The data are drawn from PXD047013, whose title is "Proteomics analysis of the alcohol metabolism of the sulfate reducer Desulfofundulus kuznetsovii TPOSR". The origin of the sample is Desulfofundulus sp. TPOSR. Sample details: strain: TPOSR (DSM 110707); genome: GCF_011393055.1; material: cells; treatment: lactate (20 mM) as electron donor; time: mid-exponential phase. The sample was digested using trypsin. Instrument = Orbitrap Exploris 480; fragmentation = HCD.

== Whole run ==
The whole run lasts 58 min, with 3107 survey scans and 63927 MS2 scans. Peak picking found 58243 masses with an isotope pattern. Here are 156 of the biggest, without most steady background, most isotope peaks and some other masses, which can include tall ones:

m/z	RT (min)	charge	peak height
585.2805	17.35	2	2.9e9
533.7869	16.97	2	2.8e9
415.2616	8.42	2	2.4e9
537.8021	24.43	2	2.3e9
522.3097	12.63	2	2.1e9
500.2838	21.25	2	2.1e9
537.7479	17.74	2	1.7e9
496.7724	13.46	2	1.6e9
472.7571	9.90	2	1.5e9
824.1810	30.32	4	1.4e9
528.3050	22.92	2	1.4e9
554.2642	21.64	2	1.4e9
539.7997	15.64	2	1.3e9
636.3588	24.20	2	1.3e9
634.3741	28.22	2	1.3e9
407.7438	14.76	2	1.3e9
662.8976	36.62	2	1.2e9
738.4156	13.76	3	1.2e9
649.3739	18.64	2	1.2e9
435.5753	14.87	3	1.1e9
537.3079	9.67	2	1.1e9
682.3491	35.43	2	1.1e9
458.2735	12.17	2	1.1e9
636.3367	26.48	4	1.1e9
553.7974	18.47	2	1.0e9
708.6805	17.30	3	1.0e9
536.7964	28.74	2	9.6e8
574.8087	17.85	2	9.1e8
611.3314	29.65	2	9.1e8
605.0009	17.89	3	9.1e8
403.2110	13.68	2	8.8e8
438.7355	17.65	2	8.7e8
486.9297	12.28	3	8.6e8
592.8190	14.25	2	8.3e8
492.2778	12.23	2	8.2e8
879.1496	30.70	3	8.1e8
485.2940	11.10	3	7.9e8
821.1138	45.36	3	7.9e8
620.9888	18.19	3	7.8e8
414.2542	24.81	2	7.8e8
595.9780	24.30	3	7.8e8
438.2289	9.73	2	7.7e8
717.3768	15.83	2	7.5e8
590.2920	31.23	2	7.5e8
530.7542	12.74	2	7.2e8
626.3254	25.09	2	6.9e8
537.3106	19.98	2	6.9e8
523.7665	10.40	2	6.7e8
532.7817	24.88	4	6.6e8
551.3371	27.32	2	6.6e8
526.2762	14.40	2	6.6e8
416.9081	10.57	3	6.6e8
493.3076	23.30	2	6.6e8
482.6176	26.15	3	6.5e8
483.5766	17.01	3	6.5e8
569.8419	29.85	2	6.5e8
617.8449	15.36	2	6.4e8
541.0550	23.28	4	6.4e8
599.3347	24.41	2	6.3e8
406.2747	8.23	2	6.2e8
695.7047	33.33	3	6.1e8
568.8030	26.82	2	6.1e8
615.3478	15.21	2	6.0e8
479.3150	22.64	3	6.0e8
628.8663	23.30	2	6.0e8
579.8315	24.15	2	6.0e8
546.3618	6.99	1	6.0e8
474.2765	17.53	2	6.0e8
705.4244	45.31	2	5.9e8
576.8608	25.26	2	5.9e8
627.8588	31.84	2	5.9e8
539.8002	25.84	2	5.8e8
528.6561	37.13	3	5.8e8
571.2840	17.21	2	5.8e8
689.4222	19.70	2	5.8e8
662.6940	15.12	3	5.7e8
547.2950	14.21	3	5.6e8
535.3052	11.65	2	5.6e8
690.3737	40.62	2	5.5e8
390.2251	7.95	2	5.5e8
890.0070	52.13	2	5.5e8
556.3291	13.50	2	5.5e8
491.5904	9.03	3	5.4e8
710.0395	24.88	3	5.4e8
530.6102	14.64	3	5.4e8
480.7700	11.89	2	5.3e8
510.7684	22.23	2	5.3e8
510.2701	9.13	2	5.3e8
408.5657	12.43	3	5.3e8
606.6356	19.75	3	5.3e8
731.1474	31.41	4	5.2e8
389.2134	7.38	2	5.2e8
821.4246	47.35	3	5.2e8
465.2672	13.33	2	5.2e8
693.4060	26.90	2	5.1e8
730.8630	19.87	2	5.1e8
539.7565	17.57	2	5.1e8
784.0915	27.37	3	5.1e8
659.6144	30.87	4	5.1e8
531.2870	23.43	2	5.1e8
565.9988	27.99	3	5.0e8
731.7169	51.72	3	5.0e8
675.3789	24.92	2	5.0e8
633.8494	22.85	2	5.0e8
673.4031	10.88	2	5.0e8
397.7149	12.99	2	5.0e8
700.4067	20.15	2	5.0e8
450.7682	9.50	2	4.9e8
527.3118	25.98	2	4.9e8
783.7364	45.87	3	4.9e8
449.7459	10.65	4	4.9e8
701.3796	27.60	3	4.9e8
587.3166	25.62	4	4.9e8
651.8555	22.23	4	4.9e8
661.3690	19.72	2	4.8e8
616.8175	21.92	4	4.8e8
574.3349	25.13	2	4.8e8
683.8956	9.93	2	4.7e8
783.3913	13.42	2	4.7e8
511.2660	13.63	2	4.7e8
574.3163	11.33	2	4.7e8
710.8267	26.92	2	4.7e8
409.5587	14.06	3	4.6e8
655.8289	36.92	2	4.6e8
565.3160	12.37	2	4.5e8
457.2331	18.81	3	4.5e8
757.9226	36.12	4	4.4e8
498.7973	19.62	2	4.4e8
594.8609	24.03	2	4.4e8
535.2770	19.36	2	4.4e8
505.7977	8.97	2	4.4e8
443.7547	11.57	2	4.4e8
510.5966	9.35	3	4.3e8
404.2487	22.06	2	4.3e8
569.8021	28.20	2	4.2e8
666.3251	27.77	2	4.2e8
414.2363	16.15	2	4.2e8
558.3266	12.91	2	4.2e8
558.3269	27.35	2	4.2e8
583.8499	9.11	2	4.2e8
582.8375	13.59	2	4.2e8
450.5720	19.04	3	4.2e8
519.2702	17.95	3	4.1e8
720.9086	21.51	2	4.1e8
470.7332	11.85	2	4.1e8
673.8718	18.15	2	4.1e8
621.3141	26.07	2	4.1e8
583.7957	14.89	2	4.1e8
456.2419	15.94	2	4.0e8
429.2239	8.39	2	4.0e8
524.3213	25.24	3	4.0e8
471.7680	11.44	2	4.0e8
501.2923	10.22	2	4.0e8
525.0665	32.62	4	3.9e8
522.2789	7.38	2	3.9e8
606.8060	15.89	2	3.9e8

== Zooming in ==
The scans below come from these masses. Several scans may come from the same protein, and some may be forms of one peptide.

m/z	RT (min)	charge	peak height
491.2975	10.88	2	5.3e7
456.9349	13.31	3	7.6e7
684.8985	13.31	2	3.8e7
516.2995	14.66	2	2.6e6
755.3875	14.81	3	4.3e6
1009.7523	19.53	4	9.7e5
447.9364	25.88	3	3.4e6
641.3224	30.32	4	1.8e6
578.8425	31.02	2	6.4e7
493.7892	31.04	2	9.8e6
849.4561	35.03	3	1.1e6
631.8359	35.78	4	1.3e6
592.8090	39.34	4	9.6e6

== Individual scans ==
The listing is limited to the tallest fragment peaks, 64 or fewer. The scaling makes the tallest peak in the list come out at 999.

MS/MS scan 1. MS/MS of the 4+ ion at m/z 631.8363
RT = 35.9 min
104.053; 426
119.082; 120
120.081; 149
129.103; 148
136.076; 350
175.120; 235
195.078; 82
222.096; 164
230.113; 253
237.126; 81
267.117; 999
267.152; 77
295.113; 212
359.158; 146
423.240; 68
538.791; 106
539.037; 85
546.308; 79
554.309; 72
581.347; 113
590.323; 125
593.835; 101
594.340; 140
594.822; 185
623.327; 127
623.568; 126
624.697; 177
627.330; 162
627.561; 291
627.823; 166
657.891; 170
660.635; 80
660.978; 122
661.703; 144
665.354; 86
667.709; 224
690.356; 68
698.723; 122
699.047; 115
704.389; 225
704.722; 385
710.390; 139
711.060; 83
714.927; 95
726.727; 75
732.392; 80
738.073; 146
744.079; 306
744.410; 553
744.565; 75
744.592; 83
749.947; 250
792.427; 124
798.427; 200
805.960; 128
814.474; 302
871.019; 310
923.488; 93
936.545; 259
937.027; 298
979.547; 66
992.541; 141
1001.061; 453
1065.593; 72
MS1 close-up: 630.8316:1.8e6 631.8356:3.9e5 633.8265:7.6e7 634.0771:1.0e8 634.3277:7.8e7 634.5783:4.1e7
Matches:
1) MYTQEMLEAIKLVEQTRERR (prob. 0.99)
Annotated peaks:
175.120  y1
423.240  y6(2+)
593.835  y9(2+)
657.891  y10(2+)
749.947  y12(2+)
814.474  y13(2+)
871.019  y14(2+)
936.545  y15(2+)
624.697  y15(3+)
1001.061  y16(2+)
667.709  y16(3+)
710.390  y17(3+)
744.079  y18(3+)
798.427  y19(3+)
295.113  b2
805.960  y13-NH3(2+)
992.541  y16-NH3(2+)
267.117  a2
627.330  prec-H2O(4+)
359.158  int TQE
104.053  imm(M)
136.076  imm(Y)
594.340  y9(2+)+i
744.410  y18(3+)+i

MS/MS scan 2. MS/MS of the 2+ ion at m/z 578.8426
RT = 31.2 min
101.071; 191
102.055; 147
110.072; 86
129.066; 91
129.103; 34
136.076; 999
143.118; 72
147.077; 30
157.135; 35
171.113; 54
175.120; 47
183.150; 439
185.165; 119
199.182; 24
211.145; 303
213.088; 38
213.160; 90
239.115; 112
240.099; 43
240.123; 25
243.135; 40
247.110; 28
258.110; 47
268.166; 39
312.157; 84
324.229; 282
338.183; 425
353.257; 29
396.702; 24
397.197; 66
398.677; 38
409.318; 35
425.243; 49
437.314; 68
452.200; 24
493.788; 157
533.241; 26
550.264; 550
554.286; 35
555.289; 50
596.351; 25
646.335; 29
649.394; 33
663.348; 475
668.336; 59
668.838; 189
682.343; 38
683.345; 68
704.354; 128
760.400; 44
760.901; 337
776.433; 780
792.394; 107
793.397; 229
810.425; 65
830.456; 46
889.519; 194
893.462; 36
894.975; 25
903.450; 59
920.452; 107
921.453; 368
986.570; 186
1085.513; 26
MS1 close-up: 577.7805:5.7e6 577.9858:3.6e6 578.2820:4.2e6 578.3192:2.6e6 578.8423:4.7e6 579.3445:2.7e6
Matches:
1) VAPILLPDYR (prob. 0.99)
Annotated peaks:
175.120  y1
338.183  y2
550.264  y4
663.348  y5
776.433  y6
889.519  y7
986.570  y8
493.788  y8(2+)
171.113  b2
268.166  b3
533.241  y4-NH3
143.118  a2
183.150  int PI-CO
211.145  int PI
213.088  int PD
324.229  int PIL
437.314  int PILL
649.394  int PILLPD
136.076  imm(Y)

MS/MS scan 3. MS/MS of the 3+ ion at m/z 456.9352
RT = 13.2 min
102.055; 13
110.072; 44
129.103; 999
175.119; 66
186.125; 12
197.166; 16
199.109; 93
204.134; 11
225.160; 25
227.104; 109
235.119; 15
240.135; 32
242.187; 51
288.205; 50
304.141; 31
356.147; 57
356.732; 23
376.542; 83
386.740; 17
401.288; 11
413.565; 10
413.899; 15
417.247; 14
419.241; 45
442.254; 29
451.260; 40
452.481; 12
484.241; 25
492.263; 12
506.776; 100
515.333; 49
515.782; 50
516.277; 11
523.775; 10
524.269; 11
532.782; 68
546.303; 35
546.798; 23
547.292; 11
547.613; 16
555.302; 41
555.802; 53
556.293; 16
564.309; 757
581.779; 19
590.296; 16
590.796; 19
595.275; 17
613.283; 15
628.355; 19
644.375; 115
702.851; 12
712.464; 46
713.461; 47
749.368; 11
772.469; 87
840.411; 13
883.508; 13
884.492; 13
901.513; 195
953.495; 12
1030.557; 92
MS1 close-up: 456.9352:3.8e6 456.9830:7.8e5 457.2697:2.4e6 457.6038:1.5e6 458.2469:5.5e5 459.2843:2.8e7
Matches:
1) LKPEEKENLLR (prob. 0.99)
Annotated peaks:
175.119  y1
288.205  y2
401.288  y3
515.333  y4
644.375  y5
772.469  y6
386.740  y6(2+)
901.513  y7
451.260  y7(2+)
1030.557  y8
515.782  y8(2+)
564.309  y9(2+)
376.542  y9(3+)
628.355  y10(2+)
419.241  y10(3+)
242.187  b2
883.508  y7-H2O
884.492  y7-NH3
442.254  y7-H2O(2+)
506.776  y8-H2O(2+)
555.302  y9-H2O(2+)
225.160  b2-NH3
532.782  b9-NH3(2+)
199.109  int PE-CO
227.104  int PE
356.147  int PEE
484.241  int KPEE
613.283  int PEEKE
102.055  imm(E)
555.802  y9-H2O(2+)+i

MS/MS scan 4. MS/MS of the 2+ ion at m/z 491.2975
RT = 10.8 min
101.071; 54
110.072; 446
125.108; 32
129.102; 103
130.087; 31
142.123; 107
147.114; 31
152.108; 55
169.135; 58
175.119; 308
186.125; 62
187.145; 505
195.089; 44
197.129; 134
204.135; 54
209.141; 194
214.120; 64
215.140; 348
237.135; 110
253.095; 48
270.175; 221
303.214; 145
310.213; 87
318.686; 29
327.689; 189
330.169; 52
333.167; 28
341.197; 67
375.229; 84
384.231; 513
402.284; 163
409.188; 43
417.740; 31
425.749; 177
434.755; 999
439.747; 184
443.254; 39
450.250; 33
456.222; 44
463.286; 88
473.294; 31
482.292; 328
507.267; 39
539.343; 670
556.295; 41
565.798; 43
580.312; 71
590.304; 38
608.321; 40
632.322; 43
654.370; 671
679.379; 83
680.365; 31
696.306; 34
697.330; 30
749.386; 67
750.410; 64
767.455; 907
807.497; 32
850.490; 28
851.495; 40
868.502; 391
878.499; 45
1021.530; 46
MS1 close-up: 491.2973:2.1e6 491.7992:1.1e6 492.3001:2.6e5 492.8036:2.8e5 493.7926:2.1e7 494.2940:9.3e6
Matches:
1) LTLDHVKR (prob. 0.99)
Annotated peaks:
175.119  y1
303.214  y2
402.284  y3
539.343  y4
270.175  y4(2+)
654.370  y5
327.689  y5(2+)
767.455  y6
384.231  y6(2+)
868.502  y7
434.755  y7(2+)
215.140  b2
443.254  b4
580.312  b5
679.379  b6
318.686  y5-H2O(2+)
375.229  y6-H2O(2+)
850.490  y7-H2O
425.749  y7-H2O(2+)
197.129  b2-H2O
310.213  b3-H2O
187.145  a2
482.292  prec-H2O(2+)
209.141  int HV-CO
237.135  int HV
253.095  int DH
330.169  int TLD
110.072  imm(H)

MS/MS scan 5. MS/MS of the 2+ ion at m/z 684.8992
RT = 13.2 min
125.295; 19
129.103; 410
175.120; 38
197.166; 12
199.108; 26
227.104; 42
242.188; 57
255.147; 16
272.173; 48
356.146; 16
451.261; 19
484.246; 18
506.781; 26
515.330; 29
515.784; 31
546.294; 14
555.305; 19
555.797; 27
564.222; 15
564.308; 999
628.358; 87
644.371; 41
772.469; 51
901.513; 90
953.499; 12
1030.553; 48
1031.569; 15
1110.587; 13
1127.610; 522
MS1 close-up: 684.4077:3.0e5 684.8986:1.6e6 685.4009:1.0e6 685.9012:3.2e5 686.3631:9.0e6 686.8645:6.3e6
Same neutral mass as scan 3, in a different charge state and at about the same time. The peaks in common include that scan's y5, y6, y7, y7(2+), y8, y8(2+), y9(2+) and y10(2+).
Matches:
1) LKPEEKENLLR (prob. 0.99)
Annotated peaks:
175.120  y1
515.330  y4
644.371  y5
772.469  y6
901.513  y7
451.261  y7(2+)
1030.553  y8
515.784  y8(2+)
1127.610  y9
564.308  y9(2+)
628.358  y10(2+)
242.188  b2
506.781  y8-H2O(2+)
1110.587  y9-NH3
555.305  y9-H2O(2+)
555.797  y9-NH3(2+)
199.108  int PE-CO
227.104  int PE
356.146  int PEE

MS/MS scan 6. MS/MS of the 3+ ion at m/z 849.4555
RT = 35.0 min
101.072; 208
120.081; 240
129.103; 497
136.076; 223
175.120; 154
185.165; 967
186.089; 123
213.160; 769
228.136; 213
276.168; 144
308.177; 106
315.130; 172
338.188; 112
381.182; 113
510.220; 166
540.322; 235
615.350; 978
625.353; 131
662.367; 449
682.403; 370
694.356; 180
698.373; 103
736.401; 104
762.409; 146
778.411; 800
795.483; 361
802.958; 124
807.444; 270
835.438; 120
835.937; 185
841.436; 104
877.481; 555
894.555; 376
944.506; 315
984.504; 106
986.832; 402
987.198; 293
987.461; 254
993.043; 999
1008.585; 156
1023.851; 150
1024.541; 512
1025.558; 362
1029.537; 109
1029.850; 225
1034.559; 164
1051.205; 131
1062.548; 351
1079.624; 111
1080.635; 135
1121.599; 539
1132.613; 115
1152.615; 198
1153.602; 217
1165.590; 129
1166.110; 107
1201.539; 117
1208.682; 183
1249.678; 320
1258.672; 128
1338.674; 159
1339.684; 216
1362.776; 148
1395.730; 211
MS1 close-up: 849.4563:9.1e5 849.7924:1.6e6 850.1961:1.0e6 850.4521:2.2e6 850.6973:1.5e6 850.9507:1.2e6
Matches:
1) VRGLGAQLVNAEGEQFVYPLETR (prob. 0.99)
Annotated peaks:
175.120  y1
276.168  y2
615.350  y5
308.177  y5(2+)
778.411  y6
877.481  y7
1024.541  y8
1152.615  y9
1338.674  y11
682.403  b7
795.483  b8
894.555  b9
1079.624  b11
540.322  b11(2+)
1208.682  b12
835.438  b16(2+)
120.081  b2-NH3(2+)
228.136  int GLG
315.130  int NAE
101.072  imm(Q)
136.076  imm(Y)
835.937  b16(2+)+i
1080.635  b11+i
1339.684  y11+i

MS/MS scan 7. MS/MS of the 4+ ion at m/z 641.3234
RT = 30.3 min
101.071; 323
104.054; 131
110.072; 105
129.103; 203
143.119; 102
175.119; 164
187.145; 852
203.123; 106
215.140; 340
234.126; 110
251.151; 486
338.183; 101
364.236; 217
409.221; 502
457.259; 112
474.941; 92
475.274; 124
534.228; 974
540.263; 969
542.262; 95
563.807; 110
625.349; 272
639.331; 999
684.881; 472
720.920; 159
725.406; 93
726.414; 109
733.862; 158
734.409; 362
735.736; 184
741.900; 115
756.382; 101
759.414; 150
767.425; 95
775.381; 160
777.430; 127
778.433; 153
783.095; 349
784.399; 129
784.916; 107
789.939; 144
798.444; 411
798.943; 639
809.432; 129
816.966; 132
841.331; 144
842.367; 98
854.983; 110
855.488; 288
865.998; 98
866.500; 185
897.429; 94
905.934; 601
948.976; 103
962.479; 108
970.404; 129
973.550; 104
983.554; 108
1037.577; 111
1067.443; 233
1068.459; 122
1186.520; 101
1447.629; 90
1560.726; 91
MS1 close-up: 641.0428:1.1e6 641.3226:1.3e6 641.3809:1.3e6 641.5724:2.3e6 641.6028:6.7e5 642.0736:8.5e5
Matches:
1) LHIGGFPTTNHYGATADGIVMAYR (prob. 0.99)
Annotated peaks:
175.119  y1
338.183  y2
409.221  y3
540.263  y4
639.331  y5
809.432  y7
251.151  b2
364.236  b3
625.349  b6
733.862  b14(2+)
784.399  b15(2+)
905.934  b18(2+)
962.479  b19(2+)
775.381  b15-H2O(2+)
897.429  b18-NH3(2+)
104.054  imm(M)
110.072  imm(H)

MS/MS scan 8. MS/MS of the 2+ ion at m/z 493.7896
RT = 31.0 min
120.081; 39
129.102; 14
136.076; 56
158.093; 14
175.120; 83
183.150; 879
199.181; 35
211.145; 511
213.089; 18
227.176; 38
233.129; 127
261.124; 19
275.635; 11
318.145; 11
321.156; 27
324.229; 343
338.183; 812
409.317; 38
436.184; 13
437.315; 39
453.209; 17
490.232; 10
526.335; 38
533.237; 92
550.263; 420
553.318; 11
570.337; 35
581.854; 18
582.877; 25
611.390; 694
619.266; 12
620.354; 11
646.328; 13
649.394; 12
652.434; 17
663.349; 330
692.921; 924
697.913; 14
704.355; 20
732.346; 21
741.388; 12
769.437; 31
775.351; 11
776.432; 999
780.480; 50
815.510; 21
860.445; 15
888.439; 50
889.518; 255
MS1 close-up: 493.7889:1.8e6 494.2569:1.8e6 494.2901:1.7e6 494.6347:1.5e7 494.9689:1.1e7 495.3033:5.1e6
Against scan 2, this peptide measures about 170.11 Da lighter. The two peak together, so the shorter may have broken off the longer in the ion source. Shared peaks include that scan's y1, y2, y4, y5, y6 and y7.
Matches:
1) PILLPDYR (prob. 0.99)
Annotated peaks:
175.120  y1
338.183  y2
453.209  y3
550.263  y4
275.635  y4(2+)
663.349  y5
776.432  y6
889.518  y7
211.145  b2
324.229  b3
437.315  b4
649.394  b6
158.093  y1-NH3
321.156  y2-NH3
436.184  y3-NH3
533.237  y4-NH3
646.328  y5-NH3
183.150  a2
409.317  a4
199.181  int IL-CO
213.089  int PD
227.176  int IL
136.076  imm(Y)

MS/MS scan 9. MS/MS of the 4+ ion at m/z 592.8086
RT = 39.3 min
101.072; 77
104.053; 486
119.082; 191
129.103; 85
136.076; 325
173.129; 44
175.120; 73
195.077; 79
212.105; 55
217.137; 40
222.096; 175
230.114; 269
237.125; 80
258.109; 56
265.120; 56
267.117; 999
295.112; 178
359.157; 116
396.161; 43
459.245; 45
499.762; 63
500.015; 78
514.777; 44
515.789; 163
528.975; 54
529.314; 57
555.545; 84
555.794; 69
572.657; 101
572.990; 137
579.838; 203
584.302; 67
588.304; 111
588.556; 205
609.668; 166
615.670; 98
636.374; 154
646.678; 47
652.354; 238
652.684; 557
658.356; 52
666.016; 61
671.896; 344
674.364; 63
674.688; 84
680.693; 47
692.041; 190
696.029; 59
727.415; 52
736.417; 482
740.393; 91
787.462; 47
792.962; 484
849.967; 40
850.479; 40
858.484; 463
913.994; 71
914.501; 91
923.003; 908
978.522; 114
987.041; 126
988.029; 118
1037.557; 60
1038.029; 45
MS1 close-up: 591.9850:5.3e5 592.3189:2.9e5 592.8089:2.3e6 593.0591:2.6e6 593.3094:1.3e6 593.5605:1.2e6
Compared with scan 1, the neutral mass is about 156.11 Da lighter. Recurring here: scan 1's b2 and y1. Moved by the same mass, divided by the ion's charge: scan 1's y9(2+) to 515.789 (y8(2+) here), y10(2+) to 579.838 (y9(2+) here), y12(2+) to 671.896 (y11(2+) here), y13(2+) to 736.417 (y12(2+) here), y14(2+) to 792.962 (y13(2+) here).
Matches:
1) MYTQEMLEAIKLVEQTRER (prob. 0.99)
Annotated peaks:
175.120  y1
459.245  y7(2+)
515.789  y8(2+)
579.838  y9(2+)
636.374  y10(2+)
671.896  y11(2+)
736.417  y12(2+)
792.962  y13(2+)
528.975  y13(3+)
858.484  y14(2+)
572.657  y14(3+)
923.003  y15(2+)
615.670  y15(3+)
987.041  y16(2+)
658.356  y16(3+)
1037.557  y17(2+)
692.041  y17(3+)
295.112  b2
396.161  b3
727.415  y12-H2O(2+)
849.967  y14-NH3(2+)
913.994  y15-H2O(2+)
978.522  y16-NH3(2+)
267.117  a2
588.304  prec-H2O(4+)
588.556  prec-NH3(4+)
212.105  int TQ-H2O
230.114  int TQ
237.125  int YT-CO
258.109  int QE
265.120  int YT
359.157  int TQE
101.072  imm(Q)
104.053  imm(M)
136.076  imm(Y)
529.314  y13(3+)+i
572.990  y14(3+)+i
914.501  y15-H2O(2+)+i

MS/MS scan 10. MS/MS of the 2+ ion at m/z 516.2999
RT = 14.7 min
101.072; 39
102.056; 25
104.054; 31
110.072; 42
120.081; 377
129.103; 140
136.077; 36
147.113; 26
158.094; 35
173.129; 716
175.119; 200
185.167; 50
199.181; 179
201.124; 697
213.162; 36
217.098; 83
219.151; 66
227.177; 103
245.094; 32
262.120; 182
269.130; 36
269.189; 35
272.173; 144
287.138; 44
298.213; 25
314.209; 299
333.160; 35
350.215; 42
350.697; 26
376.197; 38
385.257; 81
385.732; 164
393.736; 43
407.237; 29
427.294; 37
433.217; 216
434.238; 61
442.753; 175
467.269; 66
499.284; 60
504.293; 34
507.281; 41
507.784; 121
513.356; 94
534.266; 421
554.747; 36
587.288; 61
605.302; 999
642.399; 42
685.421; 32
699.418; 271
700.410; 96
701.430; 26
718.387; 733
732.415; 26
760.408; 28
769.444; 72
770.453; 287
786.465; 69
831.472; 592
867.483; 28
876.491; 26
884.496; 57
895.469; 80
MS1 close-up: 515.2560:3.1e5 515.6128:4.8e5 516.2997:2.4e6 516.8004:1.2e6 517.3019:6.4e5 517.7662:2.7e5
Matches:
1) TVIIATGGSGR (prob. 0.99)
Annotated peaks:
175.119  y1
376.197  y4
433.217  y5
534.266  y6
605.302  y7
718.387  y8
831.472  y9
201.124  b2
314.209  b3
427.294  b4
158.094  y1-NH3
587.288  y7-H2O
407.237  y9-H2O(2+)
173.129  a2
507.784  prec-NH3(2+)
185.167  int VI-CO
199.181  int II-CO
213.162  int VI
227.177  int II
287.138  int ATGG
298.213  int IIA

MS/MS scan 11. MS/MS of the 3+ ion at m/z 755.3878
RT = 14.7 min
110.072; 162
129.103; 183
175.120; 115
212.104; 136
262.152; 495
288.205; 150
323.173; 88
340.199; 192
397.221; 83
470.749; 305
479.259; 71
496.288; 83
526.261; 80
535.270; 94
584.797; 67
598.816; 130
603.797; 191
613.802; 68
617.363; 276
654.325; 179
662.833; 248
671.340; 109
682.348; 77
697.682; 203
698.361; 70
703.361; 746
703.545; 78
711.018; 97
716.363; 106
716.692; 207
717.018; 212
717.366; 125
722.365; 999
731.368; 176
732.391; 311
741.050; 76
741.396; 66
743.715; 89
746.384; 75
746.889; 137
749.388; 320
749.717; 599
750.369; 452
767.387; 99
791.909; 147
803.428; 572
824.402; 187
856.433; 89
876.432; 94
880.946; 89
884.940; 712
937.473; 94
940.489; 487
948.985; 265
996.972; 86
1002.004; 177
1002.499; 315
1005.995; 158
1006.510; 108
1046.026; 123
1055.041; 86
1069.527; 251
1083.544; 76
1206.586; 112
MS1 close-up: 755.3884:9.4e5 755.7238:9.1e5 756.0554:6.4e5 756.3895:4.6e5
Matches:
1) VGPNKGEKFTHEHADLLESR (prob. 0.99)
Annotated peaks:
175.120  y1
262.152  y2
617.363  y5
732.391  y6
803.428  y7
940.489  y8
470.749  y8(2+)
1069.527  y9
535.270  y9(2+)
1206.586  y10
603.797  y10(2+)
654.325  y11(2+)
791.909  y13(2+)
856.433  y14(2+)
884.940  y15(2+)
948.985  y16(2+)
1005.995  y17(2+)
703.361  y18(3+)
496.288  b5
682.348  b7
479.259  b9(2+)
662.833  b12(2+)
731.368  b13(2+)
824.402  b15(2+)
880.946  b16(2+)
937.473  b17(2+)
1002.004  b18(2+)
526.261  y9-H2O(2+)
876.432  y15-NH3(2+)
1046.026  y18-NH3(2+)
397.221  b8-NH3(2+)
722.365  b13-H2O(2+)
129.103  a2
749.388  prec-H2O(3+)
749.717  prec-NH3(3+)
212.104  int PN
340.199  int PNK
110.072  imm(H)
1002.499  b18(2+)+i

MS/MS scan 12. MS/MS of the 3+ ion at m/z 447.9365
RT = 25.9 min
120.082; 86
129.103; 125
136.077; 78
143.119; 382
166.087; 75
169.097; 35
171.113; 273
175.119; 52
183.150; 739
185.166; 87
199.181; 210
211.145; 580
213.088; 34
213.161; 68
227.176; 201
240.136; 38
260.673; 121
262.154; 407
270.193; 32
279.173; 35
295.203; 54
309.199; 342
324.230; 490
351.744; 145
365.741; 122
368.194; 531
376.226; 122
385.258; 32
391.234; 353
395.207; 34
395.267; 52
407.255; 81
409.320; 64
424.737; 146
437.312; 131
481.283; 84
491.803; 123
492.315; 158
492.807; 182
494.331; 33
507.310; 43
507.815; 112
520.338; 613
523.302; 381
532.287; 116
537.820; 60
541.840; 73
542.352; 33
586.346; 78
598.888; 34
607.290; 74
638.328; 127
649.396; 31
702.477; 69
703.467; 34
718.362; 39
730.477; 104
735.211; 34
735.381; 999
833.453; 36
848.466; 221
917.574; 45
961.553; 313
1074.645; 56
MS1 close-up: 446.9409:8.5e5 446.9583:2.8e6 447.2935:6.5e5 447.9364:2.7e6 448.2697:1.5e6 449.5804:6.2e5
Compared with scan 2, the neutral mass is about 185.12 Da heavier. The peaks in common include that scan's b2. Moved by the same mass: scan 2's y2 to 523.302 (y4 here), y4 to 735.381 (y6 here), y5 to 848.466 (y7 here), y6 to 961.553 (y8 here), y7 to 1074.645 (y9 here).
Matches:
1) VAPILLPDYRGK (prob. 0.99)
Annotated peaks:
523.302  y4
262.154  y4(2+)
638.328  y5
735.381  y6
368.194  y6(2+)
848.466  y7
424.737  y7(2+)
961.553  y8
481.283  y8(2+)
1074.645  y9
537.820  y9(2+)
586.346  y10(2+)
391.234  y10(3+)
171.113  b2
494.331  b5
129.103  y1-H2O
718.362  y6-NH3
143.119  a2
324.230  int PIL
395.267  int APIL
437.312  int PILL
649.396  int PILLPD
136.077  imm(Y)

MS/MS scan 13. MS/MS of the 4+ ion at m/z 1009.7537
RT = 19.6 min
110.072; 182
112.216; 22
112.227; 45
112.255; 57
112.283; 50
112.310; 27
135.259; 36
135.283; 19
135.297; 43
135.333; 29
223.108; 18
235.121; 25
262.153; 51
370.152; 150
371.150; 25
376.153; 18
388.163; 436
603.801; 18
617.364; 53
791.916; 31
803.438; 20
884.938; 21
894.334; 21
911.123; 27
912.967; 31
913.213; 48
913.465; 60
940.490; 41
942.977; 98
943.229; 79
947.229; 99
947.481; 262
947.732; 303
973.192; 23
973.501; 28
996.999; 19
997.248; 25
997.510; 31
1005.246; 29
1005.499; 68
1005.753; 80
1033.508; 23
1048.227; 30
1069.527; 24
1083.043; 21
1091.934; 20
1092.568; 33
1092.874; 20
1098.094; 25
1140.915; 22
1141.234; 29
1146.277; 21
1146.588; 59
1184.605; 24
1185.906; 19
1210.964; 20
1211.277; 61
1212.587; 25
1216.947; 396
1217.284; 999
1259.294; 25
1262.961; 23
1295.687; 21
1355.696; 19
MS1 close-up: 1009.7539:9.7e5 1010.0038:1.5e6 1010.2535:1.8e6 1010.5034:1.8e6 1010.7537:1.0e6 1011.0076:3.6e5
Compared with scan 11, the neutral mass is about 1771.84 Da heavier. The peaks in common include scan 11's y2, y5, y7, y8, y9, y10(2+), y13(2+) and y15(2+).
Matches:
1) SYHPDYMPEATRPVKVGPNKGEKFTHEHADLLESR (prob. 0.90)
Annotated peaks:
262.153  y2
617.364  y5
803.438  y7
940.490  y8
1069.527  y9
603.801  y10(2+)
791.916  y13(2+)
884.938  y15(2+)
1083.043  y19(2+)
1048.227  y28(3+)
1184.605  y31(3+)
1216.947  y32(3+)
912.967  y32(4+)
947.229  y33(4+)
388.163  b3
894.334  b7
996.999  y17-H2O(2+)
370.152  b3-H2O
223.108  a2
1005.246  prec-H2O(4+)
1005.499  prec-NH3(4+)
376.153  int PDY
110.072  imm(H)
913.213  y32(4+)+i
913.465  y32(4+)+2i
947.481  y33(4+)+i
947.732  y33(4+)+2i
1005.753  prec-NH3(4+)+i
1217.284  y32(3+)+i

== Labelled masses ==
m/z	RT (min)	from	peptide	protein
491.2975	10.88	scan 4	LTLDHVKR	Succinate dehydrogenase / fumarate reductase flavoprotein subunit (A0A1M6L904)
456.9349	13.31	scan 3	LKPEEKENLLR	Succinate dehydrogenase / fumarate reductase flavoprotein subunit (A0A1M6L904)
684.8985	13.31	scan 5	LKPEEKENLLR	Succinate dehydrogenase / fumarate reductase flavoprotein subunit (A0A1M6L904)
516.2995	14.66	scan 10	TVIIATGGSGR	Succinate dehydrogenase / fumarate reductase flavoprotein subunit (A0A1M6L904)
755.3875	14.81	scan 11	VGPNKGEKFTHEHADLLESR	Succinate dehydrogenase / fumarate reductase flavoprotein subunit (A0A1M6L904)
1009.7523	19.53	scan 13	SYHPDYMPEATRPVKVGPNKGEKFTHEHADLLESR	Succinate dehydrogenase / fumarate reductase flavoprotein subunit (A0A1M6L904)
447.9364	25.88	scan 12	VAPILLPDYRGK	Succinate dehydrogenase / fumarate reductase flavoprotein subunit (A0A1M6L904)
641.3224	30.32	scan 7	LHIGGFPTTNHYGATADGIVMAYR	Succinate dehydrogenase / fumarate reductase flavoprotein subunit (A0A1M6L904)
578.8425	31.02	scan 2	VAPILLPDYR	Succinate dehydrogenase / fumarate reductase flavoprotein subunit (A0A1M6L904)
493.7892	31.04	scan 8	PILLPDYR	Succinate dehydrogenase / fumarate reductase flavoprotein subunit (A0A1M6L904)
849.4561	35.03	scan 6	VRGLGAQLVNAEGEQFVYPLETR	Succinate dehydrogenase / fumarate reductase flavoprotein subunit (A0A1M6L904)
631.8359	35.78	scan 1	MYTQEMLEAIKLVEQTRERR	Succinate dehydrogenase / fumarate reductase flavoprotein subunit (A0A1M6L904)
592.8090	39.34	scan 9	MYTQEMLEAIKLVEQTRER	Succinate dehydrogenase / fumarate reductase flavoprotein subunit (A0A1M6L904)

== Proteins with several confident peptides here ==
- Scans 1, 2, 3, 4, 5, 6, 7, 8, 9, 10, 11, 12 and 13: 12 peptides of Succinate dehydrogenase / fumarate reductase flavoprotein subunit (SAMN02745219_03089, A0A1M6L904, Desulfofundulus thermosubterraneus). These scans cover residues 1-20, 28-73, 270-304, 337-359, 498-505 and 519-530 of its 533 residues.